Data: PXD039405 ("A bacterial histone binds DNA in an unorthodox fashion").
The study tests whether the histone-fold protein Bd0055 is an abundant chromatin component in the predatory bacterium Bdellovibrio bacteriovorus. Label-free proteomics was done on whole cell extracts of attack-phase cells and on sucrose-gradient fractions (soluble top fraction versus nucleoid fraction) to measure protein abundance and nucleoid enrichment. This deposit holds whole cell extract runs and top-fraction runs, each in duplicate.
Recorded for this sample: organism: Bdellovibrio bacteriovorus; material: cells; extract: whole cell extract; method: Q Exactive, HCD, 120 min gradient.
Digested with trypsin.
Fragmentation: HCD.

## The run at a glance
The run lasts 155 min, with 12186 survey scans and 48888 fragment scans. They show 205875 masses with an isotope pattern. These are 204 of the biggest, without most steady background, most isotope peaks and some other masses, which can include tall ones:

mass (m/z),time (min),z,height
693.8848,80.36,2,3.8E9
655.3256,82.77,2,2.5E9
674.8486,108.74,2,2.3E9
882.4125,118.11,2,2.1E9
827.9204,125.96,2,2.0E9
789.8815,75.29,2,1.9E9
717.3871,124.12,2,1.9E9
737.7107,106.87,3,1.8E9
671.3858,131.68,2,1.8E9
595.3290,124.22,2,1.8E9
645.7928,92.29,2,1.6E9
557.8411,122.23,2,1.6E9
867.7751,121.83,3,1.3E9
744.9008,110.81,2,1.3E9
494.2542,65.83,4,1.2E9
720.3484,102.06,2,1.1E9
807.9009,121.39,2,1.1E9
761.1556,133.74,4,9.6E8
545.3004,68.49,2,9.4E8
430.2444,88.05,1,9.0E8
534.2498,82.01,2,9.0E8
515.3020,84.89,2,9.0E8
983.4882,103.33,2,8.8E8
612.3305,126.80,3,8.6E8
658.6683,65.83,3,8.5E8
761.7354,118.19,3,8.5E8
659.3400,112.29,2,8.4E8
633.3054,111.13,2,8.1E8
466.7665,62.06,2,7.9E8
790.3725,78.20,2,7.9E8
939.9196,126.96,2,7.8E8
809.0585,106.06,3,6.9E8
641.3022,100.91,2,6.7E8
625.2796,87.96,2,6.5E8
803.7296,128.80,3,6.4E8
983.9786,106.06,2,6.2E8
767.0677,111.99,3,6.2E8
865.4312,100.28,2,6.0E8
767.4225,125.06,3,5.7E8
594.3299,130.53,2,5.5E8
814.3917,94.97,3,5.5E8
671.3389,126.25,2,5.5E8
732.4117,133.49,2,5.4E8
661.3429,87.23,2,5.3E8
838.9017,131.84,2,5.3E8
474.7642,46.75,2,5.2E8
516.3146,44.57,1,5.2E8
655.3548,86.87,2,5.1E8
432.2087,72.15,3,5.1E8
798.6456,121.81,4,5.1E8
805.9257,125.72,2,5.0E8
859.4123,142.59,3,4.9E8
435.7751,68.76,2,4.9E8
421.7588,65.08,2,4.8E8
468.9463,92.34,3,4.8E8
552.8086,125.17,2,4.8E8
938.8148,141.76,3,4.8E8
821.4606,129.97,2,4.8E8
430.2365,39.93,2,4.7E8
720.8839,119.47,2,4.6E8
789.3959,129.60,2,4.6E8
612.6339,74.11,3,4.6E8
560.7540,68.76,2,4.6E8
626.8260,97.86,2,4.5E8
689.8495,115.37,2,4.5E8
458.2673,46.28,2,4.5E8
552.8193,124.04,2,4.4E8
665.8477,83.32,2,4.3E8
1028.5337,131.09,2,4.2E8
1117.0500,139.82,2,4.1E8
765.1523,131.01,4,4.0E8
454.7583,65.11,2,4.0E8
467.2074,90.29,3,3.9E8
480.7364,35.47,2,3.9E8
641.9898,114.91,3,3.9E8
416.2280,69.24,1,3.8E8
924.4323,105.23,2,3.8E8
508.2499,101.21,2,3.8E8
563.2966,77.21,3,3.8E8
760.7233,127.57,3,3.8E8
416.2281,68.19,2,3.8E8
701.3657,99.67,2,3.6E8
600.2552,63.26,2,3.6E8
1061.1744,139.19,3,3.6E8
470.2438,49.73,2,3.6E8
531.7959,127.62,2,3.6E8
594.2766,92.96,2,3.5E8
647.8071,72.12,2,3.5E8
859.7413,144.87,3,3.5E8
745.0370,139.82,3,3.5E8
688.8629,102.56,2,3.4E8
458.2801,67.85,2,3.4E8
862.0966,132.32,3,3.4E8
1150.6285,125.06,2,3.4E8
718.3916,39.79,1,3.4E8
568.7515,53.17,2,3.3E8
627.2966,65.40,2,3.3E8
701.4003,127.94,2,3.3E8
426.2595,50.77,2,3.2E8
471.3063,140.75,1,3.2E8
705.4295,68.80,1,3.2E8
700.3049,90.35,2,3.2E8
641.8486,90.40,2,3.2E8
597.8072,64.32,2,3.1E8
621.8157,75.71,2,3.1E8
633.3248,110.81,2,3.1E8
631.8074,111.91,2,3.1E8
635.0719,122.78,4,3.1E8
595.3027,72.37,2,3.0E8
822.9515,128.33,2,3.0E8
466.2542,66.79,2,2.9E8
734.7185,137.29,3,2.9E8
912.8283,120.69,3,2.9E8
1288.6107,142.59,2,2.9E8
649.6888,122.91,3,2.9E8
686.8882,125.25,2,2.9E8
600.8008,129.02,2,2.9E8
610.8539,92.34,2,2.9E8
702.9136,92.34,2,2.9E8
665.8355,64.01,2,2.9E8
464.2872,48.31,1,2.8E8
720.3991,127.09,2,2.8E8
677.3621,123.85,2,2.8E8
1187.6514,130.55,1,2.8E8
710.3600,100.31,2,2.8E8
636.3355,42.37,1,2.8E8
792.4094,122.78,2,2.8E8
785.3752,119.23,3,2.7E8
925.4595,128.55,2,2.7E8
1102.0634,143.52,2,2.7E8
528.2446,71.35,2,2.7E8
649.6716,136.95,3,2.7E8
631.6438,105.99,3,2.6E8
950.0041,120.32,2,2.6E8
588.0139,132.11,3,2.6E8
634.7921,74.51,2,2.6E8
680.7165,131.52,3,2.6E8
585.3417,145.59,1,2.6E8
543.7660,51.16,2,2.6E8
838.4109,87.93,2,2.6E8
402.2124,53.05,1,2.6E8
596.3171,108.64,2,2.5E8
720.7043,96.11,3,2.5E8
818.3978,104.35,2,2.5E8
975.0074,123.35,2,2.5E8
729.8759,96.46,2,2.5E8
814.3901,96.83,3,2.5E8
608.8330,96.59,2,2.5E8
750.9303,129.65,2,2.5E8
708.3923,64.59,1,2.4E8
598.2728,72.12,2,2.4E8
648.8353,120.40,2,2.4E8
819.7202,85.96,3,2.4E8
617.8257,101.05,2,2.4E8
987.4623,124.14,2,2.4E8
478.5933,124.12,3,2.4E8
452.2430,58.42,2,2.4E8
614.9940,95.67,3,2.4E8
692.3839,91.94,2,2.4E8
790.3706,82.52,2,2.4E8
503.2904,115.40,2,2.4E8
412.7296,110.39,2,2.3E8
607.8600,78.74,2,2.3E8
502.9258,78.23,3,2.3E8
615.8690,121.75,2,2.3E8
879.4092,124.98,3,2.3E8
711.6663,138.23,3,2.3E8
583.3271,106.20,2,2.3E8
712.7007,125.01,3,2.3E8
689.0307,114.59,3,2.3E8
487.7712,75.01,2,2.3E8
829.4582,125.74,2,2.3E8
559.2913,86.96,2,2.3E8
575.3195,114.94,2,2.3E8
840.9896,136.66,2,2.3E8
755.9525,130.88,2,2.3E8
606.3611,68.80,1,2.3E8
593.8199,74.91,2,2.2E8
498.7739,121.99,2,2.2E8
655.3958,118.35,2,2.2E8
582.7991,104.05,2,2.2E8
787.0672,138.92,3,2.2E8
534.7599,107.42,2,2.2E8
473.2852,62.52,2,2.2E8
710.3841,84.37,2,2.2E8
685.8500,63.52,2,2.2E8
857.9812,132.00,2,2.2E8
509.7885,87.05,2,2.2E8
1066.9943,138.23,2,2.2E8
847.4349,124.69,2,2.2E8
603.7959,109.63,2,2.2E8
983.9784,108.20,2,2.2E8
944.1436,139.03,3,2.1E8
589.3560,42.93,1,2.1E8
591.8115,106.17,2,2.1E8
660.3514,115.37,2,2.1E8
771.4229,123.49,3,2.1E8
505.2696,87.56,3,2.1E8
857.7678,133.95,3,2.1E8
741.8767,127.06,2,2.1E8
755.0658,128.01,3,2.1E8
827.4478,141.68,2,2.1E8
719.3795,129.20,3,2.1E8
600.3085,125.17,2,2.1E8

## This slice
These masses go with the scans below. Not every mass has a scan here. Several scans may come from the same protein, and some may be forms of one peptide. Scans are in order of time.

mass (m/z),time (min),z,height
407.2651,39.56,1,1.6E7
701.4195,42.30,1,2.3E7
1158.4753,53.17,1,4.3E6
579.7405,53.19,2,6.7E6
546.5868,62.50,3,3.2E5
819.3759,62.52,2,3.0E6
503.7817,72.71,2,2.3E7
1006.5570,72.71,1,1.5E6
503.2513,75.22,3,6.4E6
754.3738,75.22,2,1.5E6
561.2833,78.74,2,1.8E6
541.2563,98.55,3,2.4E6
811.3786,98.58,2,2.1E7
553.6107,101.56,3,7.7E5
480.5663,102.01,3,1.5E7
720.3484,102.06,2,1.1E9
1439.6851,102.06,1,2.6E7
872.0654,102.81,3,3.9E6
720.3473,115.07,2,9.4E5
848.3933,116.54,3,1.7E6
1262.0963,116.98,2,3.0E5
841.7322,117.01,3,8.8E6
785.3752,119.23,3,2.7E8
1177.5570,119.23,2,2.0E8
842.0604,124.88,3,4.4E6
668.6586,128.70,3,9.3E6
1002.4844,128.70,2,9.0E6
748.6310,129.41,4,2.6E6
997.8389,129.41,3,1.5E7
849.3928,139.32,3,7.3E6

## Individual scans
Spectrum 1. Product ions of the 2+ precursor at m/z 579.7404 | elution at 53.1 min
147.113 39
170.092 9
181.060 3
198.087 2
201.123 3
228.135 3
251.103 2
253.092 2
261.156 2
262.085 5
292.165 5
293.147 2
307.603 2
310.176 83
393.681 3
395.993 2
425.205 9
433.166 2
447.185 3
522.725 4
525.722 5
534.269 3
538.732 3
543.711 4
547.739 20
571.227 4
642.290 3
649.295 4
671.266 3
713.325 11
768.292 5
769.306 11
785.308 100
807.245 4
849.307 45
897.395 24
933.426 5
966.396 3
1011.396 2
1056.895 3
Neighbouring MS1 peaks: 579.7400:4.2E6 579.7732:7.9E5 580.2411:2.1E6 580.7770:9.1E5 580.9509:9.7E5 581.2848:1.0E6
What each peak is:
y(1) +K 147.113
y(2) +Y 310.176
y(3) +D[+21.9819] 447.185
y(7) 897.395
y(8)^2 +M[+15.9949] 522.725
b(2) +NM[+15.9949] 262.085
b(7) 849.307
y(2)-H2O 292.165
y(2)-NH3 293.147
b(2)-CH4SO 198.087
b(7)-CH4SO 785.308
p-CH4SO^2 547.739
p-NH3^2 571.227
Best hit: NM[+15.9949]STYVDYK with a sodium ion in place of a proton (+21.982 Da) (unlocalised)
Match probability: 90%

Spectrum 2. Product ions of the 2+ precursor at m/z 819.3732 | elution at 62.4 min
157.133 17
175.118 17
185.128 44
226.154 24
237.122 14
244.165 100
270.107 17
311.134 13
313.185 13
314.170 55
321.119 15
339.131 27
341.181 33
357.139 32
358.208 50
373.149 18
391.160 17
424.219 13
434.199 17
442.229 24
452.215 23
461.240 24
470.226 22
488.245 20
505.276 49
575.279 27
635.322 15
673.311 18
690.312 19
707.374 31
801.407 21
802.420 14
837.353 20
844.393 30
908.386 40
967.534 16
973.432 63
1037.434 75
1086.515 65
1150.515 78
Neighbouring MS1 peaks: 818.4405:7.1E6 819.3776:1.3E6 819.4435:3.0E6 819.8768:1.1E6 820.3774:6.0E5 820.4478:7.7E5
What each peak is:
y(1) +R 175.118
y(4) +SGD 434.199
y(6) +QQ 690.312
y(7) +M[+15.9949] 837.353
y(8) +A 908.386
y(9) +E 1037.434
y(10) +I 1150.515
b(8) 801.407
y(8)-CH4SO 844.393
y(9)-CH4SO 973.432
y(10)-CH4SO 1086.515
b(3)-H2O 270.107
b(4)-H2O 357.139
b(5)-H2O 470.226
int(IEA) 314.170
Best hit: EGTSIIEAM[+15.9949]QQSGDR
Match probability: 99%

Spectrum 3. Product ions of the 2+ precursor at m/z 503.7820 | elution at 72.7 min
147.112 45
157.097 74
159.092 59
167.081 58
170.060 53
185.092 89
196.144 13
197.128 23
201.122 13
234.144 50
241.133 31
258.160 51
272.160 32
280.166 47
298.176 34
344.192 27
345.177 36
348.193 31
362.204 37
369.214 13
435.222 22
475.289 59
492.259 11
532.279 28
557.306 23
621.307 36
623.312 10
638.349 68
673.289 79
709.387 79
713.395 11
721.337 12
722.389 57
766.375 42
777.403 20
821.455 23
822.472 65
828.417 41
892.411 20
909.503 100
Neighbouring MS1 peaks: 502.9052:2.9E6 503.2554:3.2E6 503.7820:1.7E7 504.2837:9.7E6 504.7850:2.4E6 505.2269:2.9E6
What each peak is:
y(1) +K 147.112
y(2) +S 234.144
y(3) +Q 362.204
y(4) +L 475.289
y(5) +Y 638.349
y(6) +A 709.387
y(7) +L 822.472
y(8) +S 909.503
b(2) +PS 185.092
b(3) +L 298.176
b(4) +A 369.214
b(5) +Y 532.279
y(3)-H2O 344.192
y(3)-NH3 345.177
b(2)-H2O 167.081
b(3)-H2O 280.166
a(2) 157.097
int(SL) 201.122
int(SLA) 272.160
int(LAY) 348.193
int(SLAY) 435.222
Best hit: PSLAYLQSK
Match probability: 99%

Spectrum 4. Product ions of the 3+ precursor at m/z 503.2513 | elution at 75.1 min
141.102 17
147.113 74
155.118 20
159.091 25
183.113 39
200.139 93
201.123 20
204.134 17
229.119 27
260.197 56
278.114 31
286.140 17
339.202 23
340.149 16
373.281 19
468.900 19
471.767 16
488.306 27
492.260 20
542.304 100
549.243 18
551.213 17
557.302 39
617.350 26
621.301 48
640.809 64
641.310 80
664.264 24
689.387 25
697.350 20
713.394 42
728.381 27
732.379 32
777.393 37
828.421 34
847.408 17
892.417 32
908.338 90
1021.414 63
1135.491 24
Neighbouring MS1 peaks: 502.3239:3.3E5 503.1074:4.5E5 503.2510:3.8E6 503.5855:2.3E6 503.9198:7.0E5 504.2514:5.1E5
What each peak is:
y(1) +K 147.113
y(2) +L 260.197
y(3) +I 373.281
y(4) +D 488.306
y(5) +E 617.350
y(6) +D 732.379
y(7) +D 847.408
y(11)^2 640.809
y(12)^2 +L 697.350
a(2) 200.139
y(11)^2 13C 641.310
Best hit: NLGRGYDDEDILK
Match probability: 99%

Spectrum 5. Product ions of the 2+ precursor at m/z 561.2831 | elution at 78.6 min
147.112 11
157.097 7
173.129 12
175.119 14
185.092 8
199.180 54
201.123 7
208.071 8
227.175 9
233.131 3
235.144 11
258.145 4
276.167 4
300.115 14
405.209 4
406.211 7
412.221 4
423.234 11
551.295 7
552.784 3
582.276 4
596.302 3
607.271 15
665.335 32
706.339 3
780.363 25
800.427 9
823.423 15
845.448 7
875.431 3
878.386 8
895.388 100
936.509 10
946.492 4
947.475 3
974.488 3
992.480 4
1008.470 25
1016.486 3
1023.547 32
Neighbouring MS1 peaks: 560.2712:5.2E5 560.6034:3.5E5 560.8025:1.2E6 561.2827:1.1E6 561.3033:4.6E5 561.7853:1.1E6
What each peak is:
y(1) +R 175.119
y(2) +T 276.167
y(3) +F 423.234
y(4) +Q 551.295
y(5) +N 665.335
y(6) +D 780.363
y(7) +D 895.388
y(8) +L 1008.470
b(2) +LL 227.175
y(3)-NH3 406.211
a(2) 199.180
Best hit: LLDDNQFTR
Match probability: 99%

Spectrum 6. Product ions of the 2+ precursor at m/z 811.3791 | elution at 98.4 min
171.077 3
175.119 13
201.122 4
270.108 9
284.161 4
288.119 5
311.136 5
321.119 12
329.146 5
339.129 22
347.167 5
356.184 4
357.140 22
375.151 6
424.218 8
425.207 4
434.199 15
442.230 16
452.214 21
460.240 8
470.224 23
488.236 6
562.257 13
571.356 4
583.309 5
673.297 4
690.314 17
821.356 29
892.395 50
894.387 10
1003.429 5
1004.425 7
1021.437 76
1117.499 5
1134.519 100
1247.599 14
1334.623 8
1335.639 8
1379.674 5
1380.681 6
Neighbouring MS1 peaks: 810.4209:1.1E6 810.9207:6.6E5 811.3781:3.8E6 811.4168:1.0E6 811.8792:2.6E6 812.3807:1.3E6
Compared with scan 2, the neutral mass is about 15.99 Da lighter. The peaks in common include scan 2's y(1), y(4) and y(6). Shifted by that mass: scan 2's y(7) to 821.356, y(8) to 892.395, y(9) to 1021.437, y(10) to 1134.519.
What each peak is:
y(1) +R 175.119
y(3) +GD 347.167
y(4) +S 434.199
y(5) +Q 562.257
y(6) +Q 690.314
y(7) +M 821.356
y(8) +A 892.395
y(9) +E 1021.437
y(10) +I 1134.519
y(11) +I 1247.599
y(12) +S 1334.623
b(3) +EGT 288.119
b(4) +S 375.151
b(5) +I 488.236
y(9)-H2O 1003.429
y(10)-NH3 1117.499
b(3)-H2O 270.108
b(4)-H2O 357.140
b(5)-H2O 470.224
b(6)-H2O 583.309
a(5) 460.240
int(SI) 201.122
Best hit: EGTSIIEAMQQSGDR
Match probability: 99%

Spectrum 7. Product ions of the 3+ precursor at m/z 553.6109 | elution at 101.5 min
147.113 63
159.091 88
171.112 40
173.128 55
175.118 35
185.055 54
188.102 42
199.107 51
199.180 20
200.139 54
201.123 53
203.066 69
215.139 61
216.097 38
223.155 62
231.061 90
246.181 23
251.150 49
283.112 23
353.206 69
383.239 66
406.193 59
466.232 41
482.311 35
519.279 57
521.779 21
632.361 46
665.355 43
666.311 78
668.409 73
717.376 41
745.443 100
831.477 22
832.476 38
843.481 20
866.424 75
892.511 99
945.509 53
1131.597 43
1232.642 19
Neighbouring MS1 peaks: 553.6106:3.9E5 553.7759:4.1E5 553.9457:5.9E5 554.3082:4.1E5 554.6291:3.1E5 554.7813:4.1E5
What each peak is:
y(1) +K 147.113
y(2) +V 246.181
y(3) +H 383.239
y(4) +V 482.311
y(6) +SV 668.409
y(7) +Y 831.477
y(8) +N 945.509
y(9) +W 1131.597
y(10) +T 1232.642
y(11)^2 +P 665.355
b(2) +DD 231.061
a(2) 203.066
immonium W 159.091
Best hit: DDVPTWNYSVVHVK
Match probability: 99%

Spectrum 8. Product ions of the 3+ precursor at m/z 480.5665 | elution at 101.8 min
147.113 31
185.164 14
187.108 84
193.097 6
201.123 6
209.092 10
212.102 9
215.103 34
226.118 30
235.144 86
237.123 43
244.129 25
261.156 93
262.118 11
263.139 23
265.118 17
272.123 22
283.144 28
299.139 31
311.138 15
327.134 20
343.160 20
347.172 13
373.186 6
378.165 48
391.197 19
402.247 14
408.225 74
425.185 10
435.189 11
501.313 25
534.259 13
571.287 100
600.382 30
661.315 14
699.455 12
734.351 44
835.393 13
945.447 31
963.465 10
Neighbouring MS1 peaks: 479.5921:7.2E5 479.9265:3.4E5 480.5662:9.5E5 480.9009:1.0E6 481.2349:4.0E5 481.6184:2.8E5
What each peak is:
y(1) +K 147.113
y(2) +N 261.156
y(3) +F 408.225
y(4) +Y 571.287
y(5) +Y 734.351
y(6) +T 835.393
y(8) +GA 963.465
b(2) +YV 263.139
b(3) +D 378.165
b(5) +VG 534.259
y(2)-NH3 244.129
y(3)-NH3 391.197
y(8)-H2O 945.447
a(2) 235.144
int(VD-CO) 187.108
int(VD) 215.103
int(TY-CO) 237.123
int(FN) 262.118
int(TY) 265.118
int(DVG) 272.123
int(YF-CO) 283.144
int(YY-CO) 299.139
int(YF) 311.138
int(YY) 327.134
int(DVGA) 343.160
int(YFN) 425.185
Best hit: YVDVGATYYFNK
Match probability: 99%
Likely co-fragmented peptide: IVSSVEQVVVLNR/3 at m/z 481.28, with y(3) 402.247, y(4) 501.313, y(5) 600.382, y(6) 699.455

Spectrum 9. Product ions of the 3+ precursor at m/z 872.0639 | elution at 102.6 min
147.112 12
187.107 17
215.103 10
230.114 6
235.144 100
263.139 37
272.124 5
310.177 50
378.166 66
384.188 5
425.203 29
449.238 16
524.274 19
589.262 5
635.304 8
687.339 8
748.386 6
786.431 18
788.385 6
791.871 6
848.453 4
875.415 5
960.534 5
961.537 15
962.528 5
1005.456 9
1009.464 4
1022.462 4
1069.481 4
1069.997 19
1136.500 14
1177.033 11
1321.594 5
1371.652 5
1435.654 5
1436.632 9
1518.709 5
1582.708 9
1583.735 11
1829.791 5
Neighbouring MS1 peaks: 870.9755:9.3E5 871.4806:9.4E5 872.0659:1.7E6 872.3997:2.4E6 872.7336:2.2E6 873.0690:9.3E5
Against scan 8, this peptide measures about 1174.49 Da heavier. Shared peaks include that scan's b(2), b(3) and y(1). Shifted by that mass: scan 8's y(2) to 1435.654 (y(11) here), y(3) to 1582.708 (y(12) here).
What each peak is:
y(1) +K 147.112
y(2) +Y 310.177
y(3) +D 425.203
y(4) +V 524.274
y(5) +Y 687.339
y(6) +T 788.385
y(7) +S 875.415
y(8) +M[+15.9949] 1022.462
y(9) +N 1136.500
y(10) +K[+57.0215] 1321.594
y(11) +N 1435.654
y(12) +F 1582.708
y(12)^2 791.871
y(15)^2 +TYY 1005.456
y(17)^2 +GA 1069.481
b(2) +YV 263.139
b(3) +D 378.166
y(11)-CH4SO 1371.652
a(2) 235.144
int(VD-CO) 187.107
int(VD) 215.103
int(GAT) 230.114
int(DVG) 272.124
Best hit: YVDVGATYYFNK[+57.0215]NM[+15.9949]STYVDYK
Match probability: 90%

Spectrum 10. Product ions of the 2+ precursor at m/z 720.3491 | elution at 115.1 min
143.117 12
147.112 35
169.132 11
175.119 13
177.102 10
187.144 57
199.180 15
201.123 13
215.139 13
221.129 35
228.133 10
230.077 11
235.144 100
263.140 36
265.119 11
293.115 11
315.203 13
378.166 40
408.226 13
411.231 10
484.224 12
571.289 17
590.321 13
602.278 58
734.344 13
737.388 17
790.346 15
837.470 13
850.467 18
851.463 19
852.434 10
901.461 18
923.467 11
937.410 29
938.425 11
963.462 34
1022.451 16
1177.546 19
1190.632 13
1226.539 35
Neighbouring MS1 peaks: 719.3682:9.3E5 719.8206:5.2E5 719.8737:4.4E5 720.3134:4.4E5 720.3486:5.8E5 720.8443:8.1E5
Same neutral mass as scan 8, at another charge, but 13 min later. The peaks in common include scan 8's b(2), b(3), y(1), y(3), y(4), y(5) and y(8).
What each peak is:
y(1) +K 147.112
y(3) +FN 408.226
y(4) +Y 571.289
y(5) +Y 734.344
y(8) +GAT 963.462
y(10) +DV 1177.546
b(2) +YV 263.140
b(3) +D 378.166
a(2) 235.144
int(VGA) 228.133
Best hit: YVDVGATYYFNK
Match probability: 99%

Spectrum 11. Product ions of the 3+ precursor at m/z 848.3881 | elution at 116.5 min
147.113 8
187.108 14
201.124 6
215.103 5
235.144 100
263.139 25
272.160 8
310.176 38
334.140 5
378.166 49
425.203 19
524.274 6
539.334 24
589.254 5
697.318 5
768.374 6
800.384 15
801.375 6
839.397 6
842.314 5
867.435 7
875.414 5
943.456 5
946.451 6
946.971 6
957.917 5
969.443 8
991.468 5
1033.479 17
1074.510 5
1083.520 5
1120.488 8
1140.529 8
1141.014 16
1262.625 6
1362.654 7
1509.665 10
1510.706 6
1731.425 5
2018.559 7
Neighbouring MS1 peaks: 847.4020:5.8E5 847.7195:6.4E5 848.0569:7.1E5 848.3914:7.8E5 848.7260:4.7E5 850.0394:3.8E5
What each peak is:
y(1) +K 147.113
y(2) +Y 310.176
y(3) +D 425.203
y(4) +V 524.274
y(7) +STY 875.414
y(9) +NM 1120.488
y(12) +FN[+0.9840]K 1510.706
y(15)^2 +TYY 969.443
y(17)^2 +GA 1033.479
y(19)^2 +DV 1140.529
b(2) +YV 263.139
b(3) +D 378.166
a(2) 235.144
int(VD-CO) 187.108
int(VD) 215.103
Best hit: YVDVGATYYFN[+0.9840]KNMSTYVDYK selected as M+1
Match probability: 80%
Competing matches: YVDVGATYYFNKN[+0.9840]MSTYVDYK selected as M+1 - 5%

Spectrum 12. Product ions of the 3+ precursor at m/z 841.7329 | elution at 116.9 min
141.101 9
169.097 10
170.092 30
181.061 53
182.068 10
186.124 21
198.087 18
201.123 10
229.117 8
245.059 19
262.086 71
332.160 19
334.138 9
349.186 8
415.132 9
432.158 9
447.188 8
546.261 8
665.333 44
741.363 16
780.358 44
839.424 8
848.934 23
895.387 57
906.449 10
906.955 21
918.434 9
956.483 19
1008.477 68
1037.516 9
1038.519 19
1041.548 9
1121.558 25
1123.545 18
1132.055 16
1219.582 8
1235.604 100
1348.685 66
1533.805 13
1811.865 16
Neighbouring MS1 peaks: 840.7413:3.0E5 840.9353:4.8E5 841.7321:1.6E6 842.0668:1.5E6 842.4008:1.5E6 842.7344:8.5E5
Against scan 5, this peptide measures about 1401.63 Da heavier. Shared peaks include scan 5's y(5), y(6), y(7) and y(8).
What each peak is:
y(5) 665.333
y(6) +D 780.358
y(7) +D 895.387
y(8) +L 1008.477
y(9) +L 1121.558
y(10) +N 1235.604
y(11) +I 1348.685
y(12) +K[+57.0215] 1533.805
y(13)^2 +Y 848.934
y(14) +D 1811.865
y(14)^2 906.449
y(16)^2 +YV 1037.516
b(2) +NM[+15.9949] 262.086
b(2)-CH4SO 198.087
b(2)-NH3 245.059
b(4)-H2O 432.158
int(LD-CO) 201.123
int(LD) 229.117
int(YK[+57.0215]) 349.186
y(14)^2 13C 906.955
Best hit: NM[+15.9949]STYVDYK[+57.0215]INLLDDNQFTR
Match probability: 90%

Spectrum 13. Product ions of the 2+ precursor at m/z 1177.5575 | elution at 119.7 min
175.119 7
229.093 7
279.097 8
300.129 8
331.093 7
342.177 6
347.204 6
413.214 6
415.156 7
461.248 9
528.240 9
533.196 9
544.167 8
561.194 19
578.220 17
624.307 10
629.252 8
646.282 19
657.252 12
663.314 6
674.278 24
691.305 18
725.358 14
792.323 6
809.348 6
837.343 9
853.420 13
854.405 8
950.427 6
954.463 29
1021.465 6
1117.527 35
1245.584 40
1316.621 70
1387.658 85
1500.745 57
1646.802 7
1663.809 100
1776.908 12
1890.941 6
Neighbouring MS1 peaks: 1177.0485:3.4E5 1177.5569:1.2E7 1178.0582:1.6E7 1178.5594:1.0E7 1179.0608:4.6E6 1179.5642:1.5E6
What each peak is:
y(1) +R 175.119
y(3) +AT 347.204
y(4) +N 461.248
y(5) +Y 624.307
y(6) +T 725.358
y(7) +Q 853.420
y(8) +T 954.463
y(9) +Y 1117.527
y(10) +Q 1245.584
y(11) +A 1316.621
y(12) +A 1387.658
y(13) +L 1500.745
y(14) +Y 1663.809
y(15) +I 1776.908
y(16) +N 1890.941
b(2) +YD 279.097
b(5) +ANN 578.220
b(6) +I 691.305
b(5)-NH3 561.194
b(6)-NH3 674.278
b(7)-NH3 837.343
b(8)-NH3 950.427
b(9)-NH3 1021.465
a(6) 663.314
int(NN) 229.093
int(ANN) 300.129
int(NNI) 342.177
int(ANNI) 413.214
int(DANN) 415.156
Best hit: YDANNIYLAAQYTQTYNATR
Match probability: 99%

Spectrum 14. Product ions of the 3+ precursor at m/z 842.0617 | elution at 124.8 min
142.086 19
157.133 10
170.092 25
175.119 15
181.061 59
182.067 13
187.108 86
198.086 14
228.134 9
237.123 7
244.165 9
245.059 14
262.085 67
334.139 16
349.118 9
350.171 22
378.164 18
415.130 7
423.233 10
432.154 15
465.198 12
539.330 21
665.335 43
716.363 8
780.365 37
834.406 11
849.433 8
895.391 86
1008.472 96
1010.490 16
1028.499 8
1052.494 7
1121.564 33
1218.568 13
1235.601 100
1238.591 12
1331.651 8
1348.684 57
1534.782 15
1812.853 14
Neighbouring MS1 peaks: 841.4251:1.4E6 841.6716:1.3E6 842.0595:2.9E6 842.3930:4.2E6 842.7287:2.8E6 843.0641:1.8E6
Relative to scan 12, the neutral mass is about 0.99 Da heavier. Shared peaks include scan 12's b(2), y(5), y(6), y(7), y(8), y(9), y(10) and y(11). Shifted by that mass, divided by the ion's charge: scan 12's y(12) to 1534.782, y(13)^2 to 849.433.
What each peak is:
y(1) +R 175.119
y(3) +FT 423.233
y(5) +NQ 665.335
y(6) +D 780.365
y(7) +D 895.391
y(8) +L 1008.472
y(9) +L 1121.564
y(10) +N 1235.601
y(11) +I 1348.684
y(12) +K[+58.0055] 1534.782
y(13)^2 +Y 849.433
b(2) +NM[+15.9949] 262.085
b(3) +S 349.118
y(10)-NH3 1218.568
y(11)-NH3 1331.651
b(2)-CH4SO 198.086
b(2)-NH3 245.059
b(4)-H2O 432.154
int(IN) 228.134
int(YK[+58.0055]) 350.171
int(YVD) 378.164
int(DYK[+58.0055]) 465.198
Best hit: NM[+15.9949]STYVDYK[+58.0055]INLLDDNQFTR
Match probability: 75%

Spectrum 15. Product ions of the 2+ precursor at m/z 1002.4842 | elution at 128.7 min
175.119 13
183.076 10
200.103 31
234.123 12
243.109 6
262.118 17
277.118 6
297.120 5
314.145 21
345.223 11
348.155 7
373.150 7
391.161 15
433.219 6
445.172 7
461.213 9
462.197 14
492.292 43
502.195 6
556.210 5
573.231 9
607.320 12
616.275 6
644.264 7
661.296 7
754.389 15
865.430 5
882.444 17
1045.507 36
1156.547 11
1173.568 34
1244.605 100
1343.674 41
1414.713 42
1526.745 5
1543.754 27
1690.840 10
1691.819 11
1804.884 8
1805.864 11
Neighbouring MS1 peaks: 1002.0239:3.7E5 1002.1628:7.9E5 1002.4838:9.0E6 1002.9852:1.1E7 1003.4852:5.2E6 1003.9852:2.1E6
What each peak is:
y(1) +R 175.119
y(3) +GL 345.223
y(4) +F 492.292
y(5) +D 607.320
y(6) +F 754.389
y(7) +Q 882.444
y(8) +Y 1045.507
y(9) +Q 1173.568
y(10) +A 1244.605
y(11) +V 1343.674
y(12) +A 1414.713
y(13) +E 1543.754
b(2) +AQ 200.103
b(3) +N 314.145
b(4) +F 461.213
b(6) +EA 661.296
y(9)-NH3 1156.547
b(2)-NH3 183.076
b(3)-NH3 297.120
b(5)-NH3 573.231
b(6)-NH3 644.264
a(4) 433.219
int(NF-CO) 234.123
int(QN) 243.109
int(NF) 262.118
int(FE) 277.118
int(FEA) 348.155
int(NFE-H2O) 373.150
int(NFE) 391.161
int(NFEA) 462.197
Best hit: AQNFEAVAQYQFDFGLR
Match probability: 99%

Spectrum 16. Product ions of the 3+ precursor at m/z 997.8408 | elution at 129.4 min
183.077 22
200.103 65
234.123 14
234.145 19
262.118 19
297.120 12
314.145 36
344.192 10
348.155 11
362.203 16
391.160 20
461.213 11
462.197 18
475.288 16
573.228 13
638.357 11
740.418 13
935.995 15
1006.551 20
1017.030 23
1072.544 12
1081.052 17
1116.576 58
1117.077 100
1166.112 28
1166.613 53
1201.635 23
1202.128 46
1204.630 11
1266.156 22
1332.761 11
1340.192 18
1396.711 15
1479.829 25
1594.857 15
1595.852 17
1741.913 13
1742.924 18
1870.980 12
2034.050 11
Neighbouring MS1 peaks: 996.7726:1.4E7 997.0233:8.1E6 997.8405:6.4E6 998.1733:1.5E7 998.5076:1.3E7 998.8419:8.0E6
Relative to scan 15, this peptide measures about 987.55 Da heavier. Recurring here: that scan's b(2), b(3) and b(4). Moved by the same mass: that scan's y(3) to 1332.761 (y(12) here), y(4) to 1479.829 (y(13) here), y(5) to 1594.857 (y(14) here), y(6) to 1741.913 (y(15) here).
What each peak is:
y(2) +SK 234.145
y(3) +Q 362.203
y(4) +L 475.288
y(5) +Y 638.357
y(9) 1006.551
y(12) +GLR 1332.761
y(13) +F 1479.829
y(13)^2 740.418
y(14) +D 1594.857
y(15) +F 1741.913
y(17)^2 +YQ 1017.030
y(18)^2 +Q 1081.052
y(19)^2 +A 1116.576
y(20)^2 +V 1166.112
y(21)^2 +A 1201.635
y(22)^2 +E 1266.156
y(24)^2 +NF 1396.711
b(2) +AQ 200.103
b(3) +N 314.145
b(4) +F 461.213
y(3)-H2O 344.192
y(18)-NH3^2 1072.544
b(2)-NH3 183.077
b(3)-NH3 297.120
b(5)-NH3 573.228
int(NF-CO) 234.123
int(NF) 262.118
int(FEA) 348.155
int(NFE) 391.160
int(NFEA) 462.197
y(19)^2 13C 1117.077
y(20)^2 13C 1166.613
y(21)^2 13C 1202.128
y(14) 13C 1595.852
y(15) 13C 1742.924
Best hit: AQNFEAVAQYQFDFGLRPSLAYLQSK
Match probability: 99%

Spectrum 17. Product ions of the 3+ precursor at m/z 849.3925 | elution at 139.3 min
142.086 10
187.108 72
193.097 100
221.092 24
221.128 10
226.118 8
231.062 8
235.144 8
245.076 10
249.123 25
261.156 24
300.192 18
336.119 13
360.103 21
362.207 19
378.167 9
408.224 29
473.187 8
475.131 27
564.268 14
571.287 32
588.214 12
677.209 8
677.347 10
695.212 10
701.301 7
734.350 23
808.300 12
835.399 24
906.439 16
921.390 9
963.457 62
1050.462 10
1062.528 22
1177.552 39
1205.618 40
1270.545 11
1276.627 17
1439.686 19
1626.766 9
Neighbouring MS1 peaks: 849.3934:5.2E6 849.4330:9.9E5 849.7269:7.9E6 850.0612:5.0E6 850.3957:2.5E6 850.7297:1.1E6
Compared with scan 10, this peptide measures about 1106.47 Da heavier. Shared peaks include that scan's y(3), y(4), y(5), y(8) and y(10).
What each peak is:
y(2) +NK 261.156
y(3) +F 408.224
y(4) +Y 571.287
y(5) +Y 734.350
y(6) +T 835.399
y(7) +A 906.439
y(8) +G 963.457
y(9) +V 1062.528
y(10) +D 1177.552
y(11) +V 1276.627
y(12) +Y 1439.686
b(2) +GY 221.092
b(3) +D 336.119
b(6) +DED 695.212
b(7) +I 808.300
b(8) +L 921.390
b(10) +K[+58.0055]Y 1270.545
b(6)-H2O 677.209
a(2) 193.097
int(DD) 231.062
int(DE) 245.076
int(LK[+58.0055]) 300.192
int(DDE) 360.103
int(YVD) 378.167
int(DEDI) 473.187
int(DDED) 475.131
int(K[+58.0055]YVD) 564.268
Best hit: GYDDEDILK[+58.0055]YVDVGATYYFNK
Match probability: 75%

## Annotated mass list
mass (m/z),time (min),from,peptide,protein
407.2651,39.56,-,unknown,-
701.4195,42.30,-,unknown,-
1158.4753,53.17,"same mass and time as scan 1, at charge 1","NM[+15.9949]STYVDYK plus a sodium ion in place of a proton (+21.982 Da), site not determined",ompC (or a close relative)
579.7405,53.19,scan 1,"NM[+15.9949]STYVDYK and a sodium ion in place of a proton (+21.982 Da), position not fixed by the fragments",ompC (or a close relative)
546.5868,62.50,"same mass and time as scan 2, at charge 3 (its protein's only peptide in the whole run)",EGTSIIEAM[+15.9949]QQSGDR,NADH dehydrogenase subunit (A0A1Z3N5N0) (rests on one peptide)
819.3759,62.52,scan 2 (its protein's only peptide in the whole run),EGTSIIEAM[+15.9949]QQSGDR,NADH dehydrogenase subunit (A0A1Z3N5N0) (rests on one peptide)
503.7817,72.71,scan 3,PSLAYLQSK,ompC
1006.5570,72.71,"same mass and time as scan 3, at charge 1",PSLAYLQSK,ompC
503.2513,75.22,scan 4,NLGRGYDDEDILK,ompC
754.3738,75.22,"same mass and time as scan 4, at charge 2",NLGRGYDDEDILK,ompC
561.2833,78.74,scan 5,LLDDNQFTR,ompC
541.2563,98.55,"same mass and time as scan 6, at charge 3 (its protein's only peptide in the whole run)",EGTSIIEAMQQSGDR,NADH dehydrogenase subunit (A0A1Z3N5N0) (rests on one peptide)
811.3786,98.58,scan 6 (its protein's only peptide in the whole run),EGTSIIEAMQQSGDR,NADH dehydrogenase subunit (A0A1Z3N5N0) (rests on one peptide)
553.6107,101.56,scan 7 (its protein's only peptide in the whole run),DDVPTWNYSVVHVK,paiB (rests on one peptide)
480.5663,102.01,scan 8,YVDVGATYYFNK,ompC (or a close relative)
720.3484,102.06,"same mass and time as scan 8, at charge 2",YVDVGATYYFNK,ompC (or a close relative)
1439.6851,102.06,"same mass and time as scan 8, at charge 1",YVDVGATYYFNK,ompC (or a close relative)
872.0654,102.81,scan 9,YVDVGATYYFNK[+57.0215]NM[+15.9949]STYVDYK,ompC
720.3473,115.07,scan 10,YVDVGATYYFNK,ompC (or a close relative)
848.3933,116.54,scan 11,YVDVGATYYFN[+0.9840]KNMSTYVDYK selected as M+1 (uncertain),ompC
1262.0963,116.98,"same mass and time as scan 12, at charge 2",NM[+15.9949]STYVDYK[+57.0215]INLLDDNQFTR,ompC
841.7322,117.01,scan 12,NM[+15.9949]STYVDYK[+57.0215]INLLDDNQFTR,ompC
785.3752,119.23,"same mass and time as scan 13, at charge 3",YDANNIYLAAQYTQTYNATR,ompC
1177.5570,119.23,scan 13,YDANNIYLAAQYTQTYNATR,ompC
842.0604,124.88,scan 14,NM[+15.9949]STYVDYK[+58.0055]INLLDDNQFTR (uncertain),"ompC, if the peptide is right"
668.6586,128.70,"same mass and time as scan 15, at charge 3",AQNFEAVAQYQFDFGLR,ompC (or a close relative)
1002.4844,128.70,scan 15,AQNFEAVAQYQFDFGLR,ompC (or a close relative)
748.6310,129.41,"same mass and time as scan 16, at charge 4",AQNFEAVAQYQFDFGLRPSLAYLQSK,ompC
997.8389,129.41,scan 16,AQNFEAVAQYQFDFGLRPSLAYLQSK,ompC
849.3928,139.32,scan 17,GYDDEDILK[+58.0055]YVDVGATYYFNK (uncertain),"ompC, if the peptide is right"

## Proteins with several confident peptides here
- Scans 1, 3, 4, 5, 8, 9, 10, 11, 12, 13, 15 and 16: 10 peptides of Outer membrane porin C (ompC, P06996, Escherichia coli). These scans cover residues 248-267, 277-302 and 305-349 of its 367 residues. 3 of the peptides could also come from a close relative. Scans 14 and 17 may belong here too.